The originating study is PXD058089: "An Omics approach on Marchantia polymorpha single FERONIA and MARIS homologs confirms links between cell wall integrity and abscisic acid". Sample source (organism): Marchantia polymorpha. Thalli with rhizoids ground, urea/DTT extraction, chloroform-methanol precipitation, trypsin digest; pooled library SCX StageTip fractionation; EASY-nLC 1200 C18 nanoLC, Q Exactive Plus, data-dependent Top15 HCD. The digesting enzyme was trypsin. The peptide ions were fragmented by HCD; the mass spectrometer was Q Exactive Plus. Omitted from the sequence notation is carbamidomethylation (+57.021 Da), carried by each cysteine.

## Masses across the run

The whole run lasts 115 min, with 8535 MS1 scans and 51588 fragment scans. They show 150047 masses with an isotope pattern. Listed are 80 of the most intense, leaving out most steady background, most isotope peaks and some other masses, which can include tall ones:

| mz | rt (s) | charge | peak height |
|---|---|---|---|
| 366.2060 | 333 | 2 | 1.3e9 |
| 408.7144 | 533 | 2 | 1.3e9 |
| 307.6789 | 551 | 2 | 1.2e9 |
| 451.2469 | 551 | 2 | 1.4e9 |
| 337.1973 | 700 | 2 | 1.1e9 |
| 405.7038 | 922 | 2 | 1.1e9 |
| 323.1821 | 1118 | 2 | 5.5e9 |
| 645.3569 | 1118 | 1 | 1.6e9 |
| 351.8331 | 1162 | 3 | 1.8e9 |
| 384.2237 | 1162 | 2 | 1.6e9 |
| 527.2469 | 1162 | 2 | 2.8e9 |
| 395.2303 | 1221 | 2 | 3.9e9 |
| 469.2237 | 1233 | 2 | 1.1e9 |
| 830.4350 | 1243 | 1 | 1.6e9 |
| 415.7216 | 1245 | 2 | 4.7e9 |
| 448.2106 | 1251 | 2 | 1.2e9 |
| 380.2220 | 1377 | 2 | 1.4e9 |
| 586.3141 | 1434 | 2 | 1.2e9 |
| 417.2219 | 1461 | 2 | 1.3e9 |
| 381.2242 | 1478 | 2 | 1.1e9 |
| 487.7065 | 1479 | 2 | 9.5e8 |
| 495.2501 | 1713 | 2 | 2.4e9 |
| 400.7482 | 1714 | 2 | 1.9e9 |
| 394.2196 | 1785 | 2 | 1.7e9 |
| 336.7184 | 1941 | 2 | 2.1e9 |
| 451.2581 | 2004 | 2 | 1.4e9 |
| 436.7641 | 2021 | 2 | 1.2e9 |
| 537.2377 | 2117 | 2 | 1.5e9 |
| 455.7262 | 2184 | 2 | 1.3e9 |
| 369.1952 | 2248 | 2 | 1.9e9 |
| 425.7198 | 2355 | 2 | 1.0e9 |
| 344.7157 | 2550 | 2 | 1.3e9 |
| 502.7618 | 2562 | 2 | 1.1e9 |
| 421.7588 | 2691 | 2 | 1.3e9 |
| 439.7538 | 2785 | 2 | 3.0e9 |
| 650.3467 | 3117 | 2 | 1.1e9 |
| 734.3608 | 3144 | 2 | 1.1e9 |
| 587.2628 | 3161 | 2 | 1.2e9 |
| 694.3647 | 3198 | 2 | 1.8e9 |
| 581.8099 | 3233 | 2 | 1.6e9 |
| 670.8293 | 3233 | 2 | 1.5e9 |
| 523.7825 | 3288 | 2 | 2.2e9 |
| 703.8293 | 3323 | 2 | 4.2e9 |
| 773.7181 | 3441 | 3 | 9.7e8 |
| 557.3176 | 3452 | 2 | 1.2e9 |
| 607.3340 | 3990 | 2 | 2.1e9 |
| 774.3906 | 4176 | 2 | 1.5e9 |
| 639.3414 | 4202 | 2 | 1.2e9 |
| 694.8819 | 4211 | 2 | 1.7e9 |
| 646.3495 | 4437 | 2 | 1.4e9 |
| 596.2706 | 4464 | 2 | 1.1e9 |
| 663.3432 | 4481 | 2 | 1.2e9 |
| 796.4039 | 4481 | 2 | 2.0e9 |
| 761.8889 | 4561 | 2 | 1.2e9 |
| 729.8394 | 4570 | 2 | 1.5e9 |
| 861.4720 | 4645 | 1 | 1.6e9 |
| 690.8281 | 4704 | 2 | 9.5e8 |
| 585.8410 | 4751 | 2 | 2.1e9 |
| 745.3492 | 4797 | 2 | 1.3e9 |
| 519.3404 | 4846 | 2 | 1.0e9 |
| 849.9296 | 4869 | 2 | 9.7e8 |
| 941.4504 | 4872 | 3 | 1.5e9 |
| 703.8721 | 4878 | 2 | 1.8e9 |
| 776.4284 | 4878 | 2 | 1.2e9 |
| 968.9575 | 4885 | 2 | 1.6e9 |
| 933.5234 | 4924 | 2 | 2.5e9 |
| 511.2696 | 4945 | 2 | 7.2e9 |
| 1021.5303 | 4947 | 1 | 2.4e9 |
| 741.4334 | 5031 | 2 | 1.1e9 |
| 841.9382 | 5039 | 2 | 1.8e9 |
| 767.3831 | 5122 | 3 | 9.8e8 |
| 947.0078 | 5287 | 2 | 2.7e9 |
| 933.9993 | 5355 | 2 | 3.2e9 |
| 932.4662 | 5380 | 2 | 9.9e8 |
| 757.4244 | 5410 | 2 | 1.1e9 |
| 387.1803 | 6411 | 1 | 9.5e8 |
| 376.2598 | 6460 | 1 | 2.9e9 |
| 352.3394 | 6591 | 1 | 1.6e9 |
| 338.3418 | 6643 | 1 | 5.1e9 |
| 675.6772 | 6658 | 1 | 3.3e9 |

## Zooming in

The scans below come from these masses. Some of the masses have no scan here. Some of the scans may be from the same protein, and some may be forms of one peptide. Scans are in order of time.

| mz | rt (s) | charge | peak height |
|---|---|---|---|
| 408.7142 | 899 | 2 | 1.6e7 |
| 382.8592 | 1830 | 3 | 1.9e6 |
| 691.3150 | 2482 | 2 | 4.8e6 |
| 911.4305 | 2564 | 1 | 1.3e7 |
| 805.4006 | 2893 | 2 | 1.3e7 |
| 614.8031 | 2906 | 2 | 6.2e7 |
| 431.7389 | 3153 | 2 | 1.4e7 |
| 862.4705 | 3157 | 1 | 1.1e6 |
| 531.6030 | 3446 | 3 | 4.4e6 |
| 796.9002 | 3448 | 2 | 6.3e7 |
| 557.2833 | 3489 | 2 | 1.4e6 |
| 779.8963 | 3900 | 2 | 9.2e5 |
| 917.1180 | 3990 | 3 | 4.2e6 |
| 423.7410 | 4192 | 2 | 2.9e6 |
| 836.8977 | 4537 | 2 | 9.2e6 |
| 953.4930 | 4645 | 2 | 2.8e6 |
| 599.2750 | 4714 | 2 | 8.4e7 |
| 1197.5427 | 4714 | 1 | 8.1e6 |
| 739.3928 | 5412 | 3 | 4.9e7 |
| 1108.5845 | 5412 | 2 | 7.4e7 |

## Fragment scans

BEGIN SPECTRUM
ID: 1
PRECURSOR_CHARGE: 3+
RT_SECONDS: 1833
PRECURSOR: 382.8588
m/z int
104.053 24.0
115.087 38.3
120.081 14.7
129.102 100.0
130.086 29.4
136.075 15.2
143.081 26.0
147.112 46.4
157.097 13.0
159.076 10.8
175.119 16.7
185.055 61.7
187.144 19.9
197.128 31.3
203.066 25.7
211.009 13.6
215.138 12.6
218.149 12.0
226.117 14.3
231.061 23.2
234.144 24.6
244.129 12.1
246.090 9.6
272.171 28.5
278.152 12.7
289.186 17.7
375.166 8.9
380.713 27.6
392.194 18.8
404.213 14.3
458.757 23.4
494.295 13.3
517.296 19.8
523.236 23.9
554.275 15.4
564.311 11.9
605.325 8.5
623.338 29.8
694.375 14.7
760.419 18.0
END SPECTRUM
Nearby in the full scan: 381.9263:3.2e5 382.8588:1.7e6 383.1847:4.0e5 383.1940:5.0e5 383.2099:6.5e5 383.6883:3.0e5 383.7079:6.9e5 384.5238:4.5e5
Ion assignments: {"y(1)": 147.112, "y(2)": 218.149, "y(3)": 289.186, "y(4)": 404.213, "y(5)": 517.296, "y(7)": 760.419, "y(7)++": 380.713, "y(9)++": 458.757, "b(2)": 231.061, "y(1)-H2O": 129.102, "y(1)-NH3": 130.086, "a(2)": 203.066}
What it could be:
  DDGVDKLDAAK | very high, 99%

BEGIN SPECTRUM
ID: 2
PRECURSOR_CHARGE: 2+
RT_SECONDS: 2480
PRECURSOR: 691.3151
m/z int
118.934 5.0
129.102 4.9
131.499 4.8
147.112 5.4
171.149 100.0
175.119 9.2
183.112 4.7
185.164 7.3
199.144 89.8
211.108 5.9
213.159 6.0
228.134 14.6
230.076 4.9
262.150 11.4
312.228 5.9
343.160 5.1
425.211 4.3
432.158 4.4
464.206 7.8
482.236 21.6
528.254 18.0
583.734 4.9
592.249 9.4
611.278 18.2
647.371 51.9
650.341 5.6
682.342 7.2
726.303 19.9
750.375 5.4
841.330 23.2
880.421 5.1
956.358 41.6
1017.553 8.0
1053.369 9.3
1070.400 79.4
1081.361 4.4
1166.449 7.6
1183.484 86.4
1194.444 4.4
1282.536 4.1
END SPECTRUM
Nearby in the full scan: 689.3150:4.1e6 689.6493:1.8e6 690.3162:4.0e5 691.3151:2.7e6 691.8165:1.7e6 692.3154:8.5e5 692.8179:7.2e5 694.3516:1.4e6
Ion assignments: {"y(1)": 175.119, "y(2)": 262.150, "y(3)": 425.211, "y(4)": 482.236, "y(5)": 611.278, "y(6)": 726.303, "y(7)": 841.330, "y(8)": 956.358, "y(9)": 1070.400, "y(10)": 1183.484, "y(10)++": 592.249, "b(2)": 199.144, "b(3)": 312.228, "y(9)-NH3": 1053.369, "y(10)-NH3": 1166.449, "y(10)-NH3++": 583.734, "a(2)": 171.149, "int(VL-CO)": 185.164, "int(VL)": 213.159, "int(LN)": 228.134, "int(ND)": 230.076, "int(LND)": 343.160}
What it could be:
  VVLNDDDEGYSR | very high, 99%

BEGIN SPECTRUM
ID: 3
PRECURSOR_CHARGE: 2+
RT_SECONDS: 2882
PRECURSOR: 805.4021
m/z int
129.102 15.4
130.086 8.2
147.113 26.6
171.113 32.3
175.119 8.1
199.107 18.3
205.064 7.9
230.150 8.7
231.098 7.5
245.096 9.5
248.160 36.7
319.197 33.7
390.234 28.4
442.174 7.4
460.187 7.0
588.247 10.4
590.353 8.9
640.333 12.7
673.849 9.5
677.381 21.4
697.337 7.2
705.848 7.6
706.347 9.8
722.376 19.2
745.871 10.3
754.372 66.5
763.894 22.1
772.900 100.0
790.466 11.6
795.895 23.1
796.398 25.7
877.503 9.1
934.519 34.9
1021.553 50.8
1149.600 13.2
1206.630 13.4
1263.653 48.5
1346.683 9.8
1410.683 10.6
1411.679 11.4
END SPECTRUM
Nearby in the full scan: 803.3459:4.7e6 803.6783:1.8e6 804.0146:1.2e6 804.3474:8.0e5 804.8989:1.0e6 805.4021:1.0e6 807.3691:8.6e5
Ion assignments: {"y(1)": 147.113, "y(2)": 248.160, "y(3)": 319.197, "y(4)": 390.234, "y(6)": 590.353, "y(7)": 677.381, "y(8)": 790.466, "y(9)": 877.503, "y(10)": 934.519, "y(11)": 1021.553, "y(12)": 1149.600, "y(13)": 1206.630, "y(14)": 1263.653, "y(15)": 1410.683, "y(15)++": 705.848, "y(16)++": 754.372, "b(2)": 199.107, "b(5)": 460.187, "b(6)": 588.247, "y(1)-H2O": 129.102, "y(1)-NH3": 130.086, "y(2)-H2O": 230.150, "y(15)-CH4SO": 1346.683, "y(15)-CH4SO++": 673.849, "y(15)-NH3++": 697.337, "y(16)-CH4SO++": 722.376, "b(5)-H2O": 442.174, "a(2)": 171.113, "p-CH4SO++": 772.900, "p-H2O++": 795.895, "int(M(ox)G)": 205.064, "int(PM(ox))": 245.096, "y(15)++ 13C": 706.347, "p-H2O++ 13C": 796.398, "y(15) 13C": 1411.679}
What it could be:
  TPM(ox)GGQSGSLSSLAATK isolated at M+1 | very high, 99%

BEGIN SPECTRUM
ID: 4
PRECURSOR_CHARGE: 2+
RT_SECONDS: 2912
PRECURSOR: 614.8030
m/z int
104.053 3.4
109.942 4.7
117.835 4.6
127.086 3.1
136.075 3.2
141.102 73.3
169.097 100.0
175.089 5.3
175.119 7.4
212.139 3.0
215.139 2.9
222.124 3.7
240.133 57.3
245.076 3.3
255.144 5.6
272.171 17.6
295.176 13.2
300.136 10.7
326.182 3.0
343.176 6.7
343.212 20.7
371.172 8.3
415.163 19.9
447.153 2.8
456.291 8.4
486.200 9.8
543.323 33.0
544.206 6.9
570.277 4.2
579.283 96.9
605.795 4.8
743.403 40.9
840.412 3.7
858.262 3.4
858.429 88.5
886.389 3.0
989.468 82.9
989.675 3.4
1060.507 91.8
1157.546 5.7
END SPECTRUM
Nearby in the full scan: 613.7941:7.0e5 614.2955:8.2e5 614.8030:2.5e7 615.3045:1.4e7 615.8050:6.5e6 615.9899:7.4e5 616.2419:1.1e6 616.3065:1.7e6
Ion assignments: {"y(1)": 175.119, "y(2)": 272.171, "y(3)": 343.212, "y(4)": 456.291, "y(5)": 543.323, "y(7)": 743.403, "y(8)": 858.429, "y(9)": 989.468, "y(10)": 1060.507, "y(11)++": 579.283, "b(2)": 169.097, "b(3)": 240.133, "b(4)": 371.172, "b(5)": 486.200, "b(9)": 886.389, "y(2)-NH3": 255.144, "y(3)-NH3": 326.182, "y(8)-H2O": 840.412, "y(11)-H2O++": 570.277, "b(3)-H2O": 222.124, "a(2)": 141.102, "a(3)": 212.139, "a(4)": 343.176, "p-H2O++": 605.795, "int(DE)": 245.076, "int(PAM)": 300.136, "int(PAMD)": 415.163, "int(AMDE)": 447.153, "int(PAMDE)": 544.206, "immonium M": 104.053}
What it could be:
  APAMDEASIAPR | very high, 99%

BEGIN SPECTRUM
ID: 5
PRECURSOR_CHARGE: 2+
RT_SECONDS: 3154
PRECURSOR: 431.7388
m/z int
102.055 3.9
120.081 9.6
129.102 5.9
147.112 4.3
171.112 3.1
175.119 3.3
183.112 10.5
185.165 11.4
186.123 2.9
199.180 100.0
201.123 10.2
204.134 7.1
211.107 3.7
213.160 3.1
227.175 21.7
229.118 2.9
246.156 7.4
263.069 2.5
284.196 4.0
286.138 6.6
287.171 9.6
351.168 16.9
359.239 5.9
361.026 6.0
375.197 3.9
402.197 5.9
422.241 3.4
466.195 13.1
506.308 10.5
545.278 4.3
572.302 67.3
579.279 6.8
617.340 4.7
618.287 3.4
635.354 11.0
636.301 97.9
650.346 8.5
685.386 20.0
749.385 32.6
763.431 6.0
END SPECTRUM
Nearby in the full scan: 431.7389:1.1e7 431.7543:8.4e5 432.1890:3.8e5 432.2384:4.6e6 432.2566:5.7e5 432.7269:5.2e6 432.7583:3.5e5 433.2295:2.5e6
Ion assignments: {"y(1)": 147.112, "y(2)": 204.134, "y(3)": 351.168, "y(4)": 466.195, "y(5)": 579.279, "y(6)": 636.301, "y(7)": 749.385, "y(7)++": 375.197, "b(2)": 227.175, "b(3)": 284.196, "y(1)-H2O": 129.102, "y(2)-H2O": 186.123, "y(3)-CH4SO": 287.171, "y(4)-CH4SO": 402.197, "y(6)-CH4SO": 572.302, "y(6)-H2O": 618.287, "y(7)-CH4SO": 685.386, "a(2)": 199.180, "int(LG)": 171.112, "int(LD-CO)": 201.123, "int(LD)": 229.118, "int(DM(ox))": 263.069, "int(GLD)": 286.138}
What it could be:
  ILGLDM(ox)GK | very high, 99%

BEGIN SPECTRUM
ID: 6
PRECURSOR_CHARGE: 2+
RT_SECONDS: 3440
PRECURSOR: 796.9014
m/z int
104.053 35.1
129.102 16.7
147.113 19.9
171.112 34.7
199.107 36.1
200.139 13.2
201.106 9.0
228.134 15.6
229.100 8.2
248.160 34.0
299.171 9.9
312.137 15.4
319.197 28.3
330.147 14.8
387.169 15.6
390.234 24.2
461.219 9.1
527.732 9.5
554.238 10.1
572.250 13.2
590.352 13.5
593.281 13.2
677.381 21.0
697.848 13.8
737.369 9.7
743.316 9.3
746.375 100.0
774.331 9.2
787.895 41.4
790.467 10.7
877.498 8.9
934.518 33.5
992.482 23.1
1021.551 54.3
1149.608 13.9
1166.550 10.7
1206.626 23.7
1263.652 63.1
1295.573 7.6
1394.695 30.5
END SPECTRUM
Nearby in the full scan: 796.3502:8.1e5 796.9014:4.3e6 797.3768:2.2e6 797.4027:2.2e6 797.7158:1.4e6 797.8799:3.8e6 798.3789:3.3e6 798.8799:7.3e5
Ion assignments: {"y(1)": 147.113, "y(2)": 248.160, "y(3)": 319.197, "y(4)": 390.234, "y(6)": 590.352, "y(7)": 677.381, "y(8)": 790.467, "y(9)": 877.498, "y(10)": 934.518, "y(11)": 1021.551, "y(12)": 1149.608, "y(13)": 1206.626, "y(14)": 1263.652, "y(15)": 1394.695, "y(15)++": 697.848, "y(16)++": 746.375, "b(2)": 199.107, "b(3)": 330.147, "b(4)": 387.169, "b(6)": 572.250, "y(1)-H2O": 129.102, "y(16)-H2O++": 737.369, "b(3)-H2O": 312.137, "b(6)-H2O": 554.238, "a(2)": 171.112, "p-H2O++": 787.895, "int(PM-CO)": 201.106, "int(PM)": 229.100, "immonium M": 104.053}
What it could be:
  TPMGGQSGSLSSLAATK | very high, 99%

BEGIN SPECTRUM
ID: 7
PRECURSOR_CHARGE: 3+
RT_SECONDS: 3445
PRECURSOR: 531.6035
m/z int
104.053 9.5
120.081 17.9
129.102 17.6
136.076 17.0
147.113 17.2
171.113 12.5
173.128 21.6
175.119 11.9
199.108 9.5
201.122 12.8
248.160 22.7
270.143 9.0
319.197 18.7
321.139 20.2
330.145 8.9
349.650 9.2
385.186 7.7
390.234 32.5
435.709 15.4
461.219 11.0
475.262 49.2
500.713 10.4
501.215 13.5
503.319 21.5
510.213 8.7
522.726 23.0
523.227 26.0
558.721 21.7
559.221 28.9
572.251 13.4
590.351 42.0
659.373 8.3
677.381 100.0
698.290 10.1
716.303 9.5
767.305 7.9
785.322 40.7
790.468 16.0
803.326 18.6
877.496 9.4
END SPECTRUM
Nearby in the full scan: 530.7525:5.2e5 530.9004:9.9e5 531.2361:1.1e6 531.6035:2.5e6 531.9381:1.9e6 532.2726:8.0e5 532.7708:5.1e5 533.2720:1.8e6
Same neutral mass as scan 6, in a different charge state and at about the same time. The peaks in common include scan 6's y(1), y(2), y(3), y(4), y(6), y(7), y(8) and y(9).
Ion assignments: {"y(1)": 147.113, "y(2)": 248.160, "y(3)": 319.197, "y(4)": 390.234, "y(5)": 503.319, "y(6)": 590.351, "y(7)": 677.381, "y(8)": 790.468, "y(9)": 877.496, "b(2)": 199.108, "b(3)": 330.145, "b(6)": 572.251, "b(8)": 716.303, "b(9)": 803.326, "y(1)-H2O": 129.102, "y(7)-H2O": 659.373, "b(8)-H2O": 698.290, "b(9)-H2O": 785.322, "a(2)": 171.113, "int(SL-CO)": 173.128, "int(SL)": 201.122, "immonium M": 104.053}
What it could be:
  TPMGGQSGSLSSLAATK | very high, 98%

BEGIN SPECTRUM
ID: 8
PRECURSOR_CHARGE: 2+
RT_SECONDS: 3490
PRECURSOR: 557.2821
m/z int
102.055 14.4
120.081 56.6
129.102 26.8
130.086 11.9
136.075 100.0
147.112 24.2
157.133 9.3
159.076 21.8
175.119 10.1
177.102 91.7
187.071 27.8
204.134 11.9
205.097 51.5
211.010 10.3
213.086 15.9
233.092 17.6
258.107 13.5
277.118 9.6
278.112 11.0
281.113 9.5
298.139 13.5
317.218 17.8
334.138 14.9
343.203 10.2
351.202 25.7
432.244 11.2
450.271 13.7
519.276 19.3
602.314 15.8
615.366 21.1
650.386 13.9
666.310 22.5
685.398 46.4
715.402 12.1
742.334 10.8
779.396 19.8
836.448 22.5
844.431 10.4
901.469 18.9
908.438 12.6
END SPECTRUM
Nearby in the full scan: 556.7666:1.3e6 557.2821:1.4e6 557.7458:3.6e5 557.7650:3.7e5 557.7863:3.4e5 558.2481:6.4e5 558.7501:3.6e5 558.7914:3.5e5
Ion assignments: {"y(1)": 147.112, "y(2)": 204.134, "y(3)": 351.202, "y(4)": 450.271, "y(6)": 650.386, "y(8)": 836.448, "b(2)": 278.112, "y(1)-H2O": 129.102, "y(1)-NH3": 130.086, "immonium E": 102.055, "immonium F": 120.081, "immonium Y": 136.075}
What it could be:
  YNGESIVFGK | very high, 99%

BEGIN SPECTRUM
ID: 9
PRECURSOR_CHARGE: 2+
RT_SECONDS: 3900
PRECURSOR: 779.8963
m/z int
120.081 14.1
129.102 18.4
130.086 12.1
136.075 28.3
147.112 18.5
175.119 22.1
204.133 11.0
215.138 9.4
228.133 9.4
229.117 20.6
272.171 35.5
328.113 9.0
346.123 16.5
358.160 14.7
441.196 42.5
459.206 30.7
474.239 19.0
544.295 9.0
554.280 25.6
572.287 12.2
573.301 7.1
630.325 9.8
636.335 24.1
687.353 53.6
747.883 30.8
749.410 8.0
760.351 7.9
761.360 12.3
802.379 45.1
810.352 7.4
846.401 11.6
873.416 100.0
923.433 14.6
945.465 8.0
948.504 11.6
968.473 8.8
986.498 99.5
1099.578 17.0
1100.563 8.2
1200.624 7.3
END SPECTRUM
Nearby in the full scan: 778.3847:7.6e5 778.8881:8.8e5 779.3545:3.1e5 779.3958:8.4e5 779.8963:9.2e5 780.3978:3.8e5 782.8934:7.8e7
Ion assignments: {"y(1)": 175.119, "y(5)": 474.239, "y(6)": 573.301, "y(7)": 630.325, "y(8)": 687.353, "y(9)": 802.379, "y(10)": 873.416, "y(11)": 986.498, "y(12)": 1099.578, "y(13)": 1200.624, "b(2)": 229.117, "b(3)": 358.160, "b(4)": 459.206, "b(5)": 572.287, "y(11)-H2O": 968.473, "b(4)-H2O": 441.196, "b(5)-H2O": 554.280, "a(5)": 544.295, "int(TI)": 215.138, "int(DET-H2O)": 328.113, "int(DET)": 346.123}
What it could be:
  LDETIIADGGVGGNAR isolated at M+1 | very high, 99%

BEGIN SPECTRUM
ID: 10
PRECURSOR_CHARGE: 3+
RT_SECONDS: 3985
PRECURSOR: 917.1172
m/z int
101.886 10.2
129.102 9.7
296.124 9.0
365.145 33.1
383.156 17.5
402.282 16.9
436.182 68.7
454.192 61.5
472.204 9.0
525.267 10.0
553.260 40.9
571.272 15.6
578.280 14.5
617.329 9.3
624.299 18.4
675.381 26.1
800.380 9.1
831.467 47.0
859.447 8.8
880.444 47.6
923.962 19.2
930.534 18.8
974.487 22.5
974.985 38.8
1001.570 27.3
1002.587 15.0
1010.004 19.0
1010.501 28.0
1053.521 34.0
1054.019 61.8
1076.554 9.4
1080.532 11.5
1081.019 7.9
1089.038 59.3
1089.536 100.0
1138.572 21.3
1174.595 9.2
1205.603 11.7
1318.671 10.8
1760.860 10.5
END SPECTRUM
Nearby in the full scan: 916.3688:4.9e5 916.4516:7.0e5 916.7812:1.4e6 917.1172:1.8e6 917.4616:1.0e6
Ion assignments: {"y(3)": 402.282, "y(6)": 675.381, "y(8)": 831.467, "y(9)": 930.534, "y(10)": 1001.570, "y(18)++": 880.444, "y(19)++": 923.962, "y(20)++": 974.487, "y(21)++": 1010.004, "y(22)++": 1053.521, "y(23)++": 1089.038, "y(24)++": 1138.572, "b(5)": 472.204, "b(6)": 571.272, "b(9)": 800.380, "y(1)-H2O": 129.102, "y(23)-NH3++": 1080.532, "b(3)-H2O": 296.124, "b(4)-H2O": 383.156, "b(5)-H2O": 454.192, "b(6)-H2O": 553.260, "b(7)-H2O": 624.299, "y(20)++ 13C": 974.985, "y(21)++ 13C": 1010.501, "y(22)++ 13C": 1054.019, "y(23)++ 13C": 1089.536}
What it could be:
  EPSSAVASATSPSSGEDSVAVGVASDVRK isolated at M+2 | high, 90%

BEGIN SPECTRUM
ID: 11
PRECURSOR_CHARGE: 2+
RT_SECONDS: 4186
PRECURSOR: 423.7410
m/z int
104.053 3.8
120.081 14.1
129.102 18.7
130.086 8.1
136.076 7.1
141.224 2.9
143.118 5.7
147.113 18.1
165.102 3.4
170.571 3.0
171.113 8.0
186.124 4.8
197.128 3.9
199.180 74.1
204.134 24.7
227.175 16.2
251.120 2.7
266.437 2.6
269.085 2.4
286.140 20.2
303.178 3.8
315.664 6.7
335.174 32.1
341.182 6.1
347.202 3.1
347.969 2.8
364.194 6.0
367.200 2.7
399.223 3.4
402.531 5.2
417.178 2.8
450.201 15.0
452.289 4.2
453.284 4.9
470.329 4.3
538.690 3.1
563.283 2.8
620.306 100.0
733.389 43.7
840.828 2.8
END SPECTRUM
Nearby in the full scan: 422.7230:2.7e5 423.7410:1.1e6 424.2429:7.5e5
Relative to scan 5, the neutral mass is about 16.00 Da lighter. Recurring here: scan 5's b(2), y(1) and y(2). Shifted by that mass: scan 5's y(3) to 335.174, y(4) to 450.201, y(5) to 563.283, y(6) to 620.306, y(7) to 733.389.
Ion assignments: {"y(1)": 147.113, "y(2)": 204.134, "y(3)": 335.174, "y(4)": 450.201, "y(5)": 563.283, "y(6)": 620.306, "y(7)": 733.389, "y(7)++": 367.200, "b(2)": 227.175, "y(1)-H2O": 129.102, "y(1)-NH3": 130.086, "y(2)-H2O": 186.124, "a(2)": 199.180, "int(LG-CO)": 143.118, "int(LG)": 171.113, "int(GLD)": 286.140, "int(LGLD)": 399.223, "int(GLDM)": 417.178, "immonium M": 104.053}
What it could be:
  ILGLDMGK | very high, 99%

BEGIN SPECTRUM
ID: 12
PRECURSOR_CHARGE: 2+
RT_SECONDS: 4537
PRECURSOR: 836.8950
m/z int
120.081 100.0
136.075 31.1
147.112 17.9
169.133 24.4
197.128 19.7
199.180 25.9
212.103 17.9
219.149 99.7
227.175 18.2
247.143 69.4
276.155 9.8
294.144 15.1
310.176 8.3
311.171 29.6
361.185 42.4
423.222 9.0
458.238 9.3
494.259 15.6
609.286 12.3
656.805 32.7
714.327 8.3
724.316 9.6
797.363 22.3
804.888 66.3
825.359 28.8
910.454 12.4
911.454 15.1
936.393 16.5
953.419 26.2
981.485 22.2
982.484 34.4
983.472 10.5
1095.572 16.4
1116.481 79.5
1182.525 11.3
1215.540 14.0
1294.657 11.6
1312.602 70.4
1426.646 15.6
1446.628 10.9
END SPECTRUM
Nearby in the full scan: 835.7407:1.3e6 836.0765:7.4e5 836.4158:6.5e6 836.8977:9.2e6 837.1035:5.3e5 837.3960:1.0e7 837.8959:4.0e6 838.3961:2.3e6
Ion assignments: {"y(1)": 147.112, "y(2)": 276.155, "y(3)": 423.222, "y(4)": 494.259, "y(5)": 609.286, "y(6)": 724.316, "y(7)": 825.359, "y(8)": 953.419, "y(9)": 1116.481, "y(10)": 1215.540, "y(11)": 1312.602, "y(11)++": 656.805, "y(12)": 1426.646, "b(2)": 247.143, "b(3)": 361.185, "b(4)": 458.238, "y(8)-NH3": 936.393, "a(2)": 219.149, "int(PV-CO)": 169.133, "int(PV)": 197.128, "int(NP)": 212.103, "int(VNP)": 311.171, "immonium F": 120.081, "immonium Y": 136.075}
What it could be:
  FVNPVYQTDDAFEK | very high, 99%

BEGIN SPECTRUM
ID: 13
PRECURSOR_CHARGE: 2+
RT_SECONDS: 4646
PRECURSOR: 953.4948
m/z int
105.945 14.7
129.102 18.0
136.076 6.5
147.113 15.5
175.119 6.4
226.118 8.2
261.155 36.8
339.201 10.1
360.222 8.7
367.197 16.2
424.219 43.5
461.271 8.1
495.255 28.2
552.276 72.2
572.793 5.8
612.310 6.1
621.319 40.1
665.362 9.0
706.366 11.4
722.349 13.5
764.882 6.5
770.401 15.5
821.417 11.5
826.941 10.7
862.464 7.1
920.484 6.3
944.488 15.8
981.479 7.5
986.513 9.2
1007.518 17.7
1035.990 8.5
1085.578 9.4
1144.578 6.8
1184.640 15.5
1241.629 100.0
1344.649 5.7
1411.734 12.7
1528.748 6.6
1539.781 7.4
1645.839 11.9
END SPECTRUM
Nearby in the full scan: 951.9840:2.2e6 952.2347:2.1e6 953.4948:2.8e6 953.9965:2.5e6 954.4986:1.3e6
Ion assignments: {"y(1)": 147.113, "y(2)": 261.155, "y(3)": 360.222, "y(4)": 461.271, "y(6)": 722.349, "y(7)": 821.417, "y(8)": 920.484, "y(9)": 1007.518, "y(10)": 1144.578, "y(10)++": 572.793, "y(11)": 1241.629, "y(11)++": 621.319, "y(13)": 1411.734, "y(13)++": 706.366, "y(15)": 1539.781, "y(15)++": 770.401, "y(16)++": 826.941, "y(17)++": 862.464, "b(4)": 367.197, "b(5)": 424.219, "b(6)": 495.255, "b(7)": 552.276, "b(8)": 665.362, "b(11)": 986.513, "b(12)": 1085.578, "b(13)": 1184.640, "b(17)": 1645.839, "y(1)-H2O": 129.102, "y(11)-H2O++": 612.310, "b(16)-H2O": 1528.748, "b(16)-H2O++": 764.882, "a(3)": 226.118, "a(4)": 339.201, "p-H2O++": 944.488}
What it could be:
  (pyro)-QAALGAGLPHSVVCTTVNK | very high, 99%

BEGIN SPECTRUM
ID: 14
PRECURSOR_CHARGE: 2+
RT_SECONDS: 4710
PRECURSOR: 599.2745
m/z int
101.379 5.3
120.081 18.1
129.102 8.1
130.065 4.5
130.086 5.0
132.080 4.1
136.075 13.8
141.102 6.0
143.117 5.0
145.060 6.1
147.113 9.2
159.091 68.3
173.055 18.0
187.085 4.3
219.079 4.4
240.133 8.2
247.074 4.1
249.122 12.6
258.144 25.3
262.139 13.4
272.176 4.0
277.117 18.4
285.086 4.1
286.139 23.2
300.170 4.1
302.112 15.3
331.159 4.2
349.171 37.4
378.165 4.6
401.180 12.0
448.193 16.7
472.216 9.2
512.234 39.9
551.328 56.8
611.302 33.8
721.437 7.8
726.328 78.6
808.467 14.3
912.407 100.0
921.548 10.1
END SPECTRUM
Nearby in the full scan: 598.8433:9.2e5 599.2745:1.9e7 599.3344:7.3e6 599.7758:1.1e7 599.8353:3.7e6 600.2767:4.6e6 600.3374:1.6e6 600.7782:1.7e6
Ion assignments: {"y(1)": 147.113, "y(2)": 262.139, "y(3)": 349.171, "y(4)": 512.234, "y(5)": 611.302, "y(6)": 726.328, "y(7)": 912.407, "b(2)": 173.055, "b(3)": 286.139, "b(4)": 472.216, "y(1)-H2O": 129.102, "y(1)-NH3": 130.086, "y(3)-H2O": 331.159, "y(7)-NH3++": 448.193, "a(2)": 145.060, "a(3)": 258.144, "int(LW-CO)": 272.176, "int(LW)": 300.170, "int(WD)": 302.112, "int(DVY)": 378.165, "int(WDV)": 401.180, "immonium Y": 136.075, "immonium W": 159.091}
What it could be:
  DGLWDVYSDK | very high, 99%

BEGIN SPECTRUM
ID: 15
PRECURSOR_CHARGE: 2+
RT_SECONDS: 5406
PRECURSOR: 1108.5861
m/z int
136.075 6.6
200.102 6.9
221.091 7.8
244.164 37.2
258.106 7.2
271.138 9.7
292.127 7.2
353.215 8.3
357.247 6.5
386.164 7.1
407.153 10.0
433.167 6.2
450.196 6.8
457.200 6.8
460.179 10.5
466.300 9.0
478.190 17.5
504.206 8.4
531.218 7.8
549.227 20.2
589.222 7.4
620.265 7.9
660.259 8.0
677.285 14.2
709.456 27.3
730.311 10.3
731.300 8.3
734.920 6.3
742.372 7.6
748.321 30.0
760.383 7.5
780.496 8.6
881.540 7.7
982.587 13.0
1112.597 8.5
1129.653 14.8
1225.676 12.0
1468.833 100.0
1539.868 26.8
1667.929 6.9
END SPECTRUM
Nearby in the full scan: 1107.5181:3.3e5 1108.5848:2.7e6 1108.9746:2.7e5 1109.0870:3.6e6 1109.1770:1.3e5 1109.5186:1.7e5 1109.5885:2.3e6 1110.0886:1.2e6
Ion assignments: {"y(2)": 244.164, "y(3)": 357.247, "y(7)": 709.456, "y(8)": 780.496, "y(9)": 881.540, "y(10)": 982.587, "y(11)": 1129.653, "y(14)": 1468.833, "y(14)++": 734.920, "y(15)": 1539.868, "y(16)": 1667.929, "b(2)": 221.091, "b(3)": 292.127, "b(4)": 407.153, "b(5)": 478.190, "b(6)": 549.227, "b(7)": 677.285, "b(8)": 748.321, "b(5)-H2O": 460.179, "b(6)-H2O": 531.218, "b(7)-NH3": 660.259, "b(8)-H2O": 730.311, "b(8)-NH3": 731.300, "a(5)": 450.196, "int(AQ)": 200.102, "int(ADA)": 258.106, "int(AAQ)": 271.138, "int(APAL)": 353.215, "int(DAAQ)": 386.164, "int(PALAI)": 466.300, "immonium Y": 136.075}
What it could be:
  GYADAAQAPELFTTAPALAIPK | very high, 99%

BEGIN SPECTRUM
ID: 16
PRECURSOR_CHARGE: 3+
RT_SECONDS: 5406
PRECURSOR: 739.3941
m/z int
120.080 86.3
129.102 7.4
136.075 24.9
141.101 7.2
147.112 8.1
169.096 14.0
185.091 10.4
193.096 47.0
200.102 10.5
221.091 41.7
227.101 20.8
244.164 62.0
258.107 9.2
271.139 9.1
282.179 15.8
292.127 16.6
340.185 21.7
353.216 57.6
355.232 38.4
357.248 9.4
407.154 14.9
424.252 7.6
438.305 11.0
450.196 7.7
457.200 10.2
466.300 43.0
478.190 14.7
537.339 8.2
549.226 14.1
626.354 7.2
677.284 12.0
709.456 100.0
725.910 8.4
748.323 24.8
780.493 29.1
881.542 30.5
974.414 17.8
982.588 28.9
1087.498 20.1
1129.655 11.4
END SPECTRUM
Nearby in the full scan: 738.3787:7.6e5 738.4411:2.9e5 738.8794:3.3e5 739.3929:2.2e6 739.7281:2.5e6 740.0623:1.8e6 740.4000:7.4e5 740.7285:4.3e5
Same neutral mass as scan 15, at another charge and at about the same time. Shared peaks include that scan's b(8), y(2), y(3), y(7), y(8), y(9), y(10) and y(11).
Ion assignments: {"y(1)": 147.112, "y(2)": 244.164, "y(3)": 357.248, "y(7)": 709.456, "y(7)++": 355.232, "y(8)": 780.493, "y(9)": 881.542, "y(10)": 982.588, "y(11)": 1129.655, "b(2)": 221.091, "b(3)": 292.127, "b(4)": 407.154, "b(5)": 478.190, "b(6)": 549.226, "b(7)": 677.284, "b(8)": 748.323, "b(10)": 974.414, "b(11)": 1087.498, "y(1)-H2O": 129.102, "y(14)-H2O++": 725.910, "a(2)": 193.096, "a(5)": 450.196, "int(AP-CO)": 141.101, "int(AP)": 169.096, "int(AQ)": 200.102, "int(PE)": 227.101, "int(ADA)": 258.107, "int(AAQ)": 271.139, "int(PAL)": 282.179, "int(PEL)": 340.185, "int(APAL)": 353.216, "int(PALAI)": 466.300, "immonium F": 120.080, "immonium Y": 136.075}
What it could be:
  GYADAAQAPELFTTAPALAIPK | very high, 99%

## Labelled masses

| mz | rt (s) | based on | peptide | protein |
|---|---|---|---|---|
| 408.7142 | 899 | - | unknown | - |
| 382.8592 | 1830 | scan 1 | DDGVDKLDAAK | Uncharacterized protein (A0A176WFX6) |
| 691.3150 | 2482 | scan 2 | VVLNDDDEGYSR | RRM domain-containing protein (A0A176VZU7) |
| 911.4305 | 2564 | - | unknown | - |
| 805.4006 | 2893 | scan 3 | TPM(ox)GGQSGSLSSLAATK isolated at M+1 | Uncharacterized protein (A0A176WFX6) |
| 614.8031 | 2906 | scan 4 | APAMDEASIAPR | Uncharacterized protein (A0A176WFX6) |
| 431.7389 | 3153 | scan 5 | ILGLDM(ox)GK | Uncharacterized protein (A0A176WFX6) |
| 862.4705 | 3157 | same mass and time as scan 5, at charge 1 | ILGLDM(ox)GK | Uncharacterized protein (A0A176WFX6) |
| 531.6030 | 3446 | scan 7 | TPMGGQSGSLSSLAATK | Uncharacterized protein (A0A176WFX6) |
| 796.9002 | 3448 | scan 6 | TPMGGQSGSLSSLAATK | Uncharacterized protein (A0A176WFX6) |
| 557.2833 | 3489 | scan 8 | YNGESIVFGK | RRM domain-containing protein (A0A176VZU7) |
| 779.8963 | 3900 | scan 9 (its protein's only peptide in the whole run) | LDETIIADGGVGGNAR isolated at M+1 | Glycosyltransferase (A0A176WP07) (rests on one peptide) |
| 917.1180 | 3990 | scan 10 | EPSSAVASATSPSSGEDSVAVGVASDVRK isolated at M+2 | RRM domain-containing protein (A0A176VZU7) |
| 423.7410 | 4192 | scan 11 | ILGLDMGK | Uncharacterized protein (A0A176WFX6) |
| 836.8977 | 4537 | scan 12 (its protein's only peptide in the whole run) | FVNPVYQTDDAFEK | Glycosyltransferase (A0A176WP07) (rests on one peptide) |
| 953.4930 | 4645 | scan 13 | (pyro)-QAALGAGLPHSVVCTTVNK | Uncharacterized protein (A0A176WFX6) |
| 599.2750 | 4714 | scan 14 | DGLWDVYSDK | Uncharacterized protein (A0A176WFX6) |
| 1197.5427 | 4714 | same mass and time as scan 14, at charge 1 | DGLWDVYSDK | Uncharacterized protein (A0A176WFX6) |
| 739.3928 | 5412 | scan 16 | GYADAAQAPELFTTAPALAIPK | Uncharacterized protein (A0A176WFX6) |
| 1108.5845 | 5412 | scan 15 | GYADAAQAPELFTTAPALAIPK | Uncharacterized protein (A0A176WFX6) |

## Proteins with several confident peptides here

- Scans 1, 3, 4, 5, 6, 7, 11, 13, 14, 15 and 16: 7 peptides of Uncharacterized protein (AXG93_2912s1090, A0A176WFX6). These scans cover residues 41-52, 62-78, 118-136, 196-205, 268-278, 328-349 and 380-387 of its 451 residues.
- Scans 2, 8 and 10: 3 peptides of RRM domain-containing protein (AXG93_3040s1350, A0A176VZU7). These scans cover residues 225-234, 268-296 and 404-415 of its 579 residues.
- Scans 9 and 12: 2 peptides of Glycosyltransferase (AXG93_1593s1740, A0A176WP07). These scans cover residues 83-112 of its 513 residues.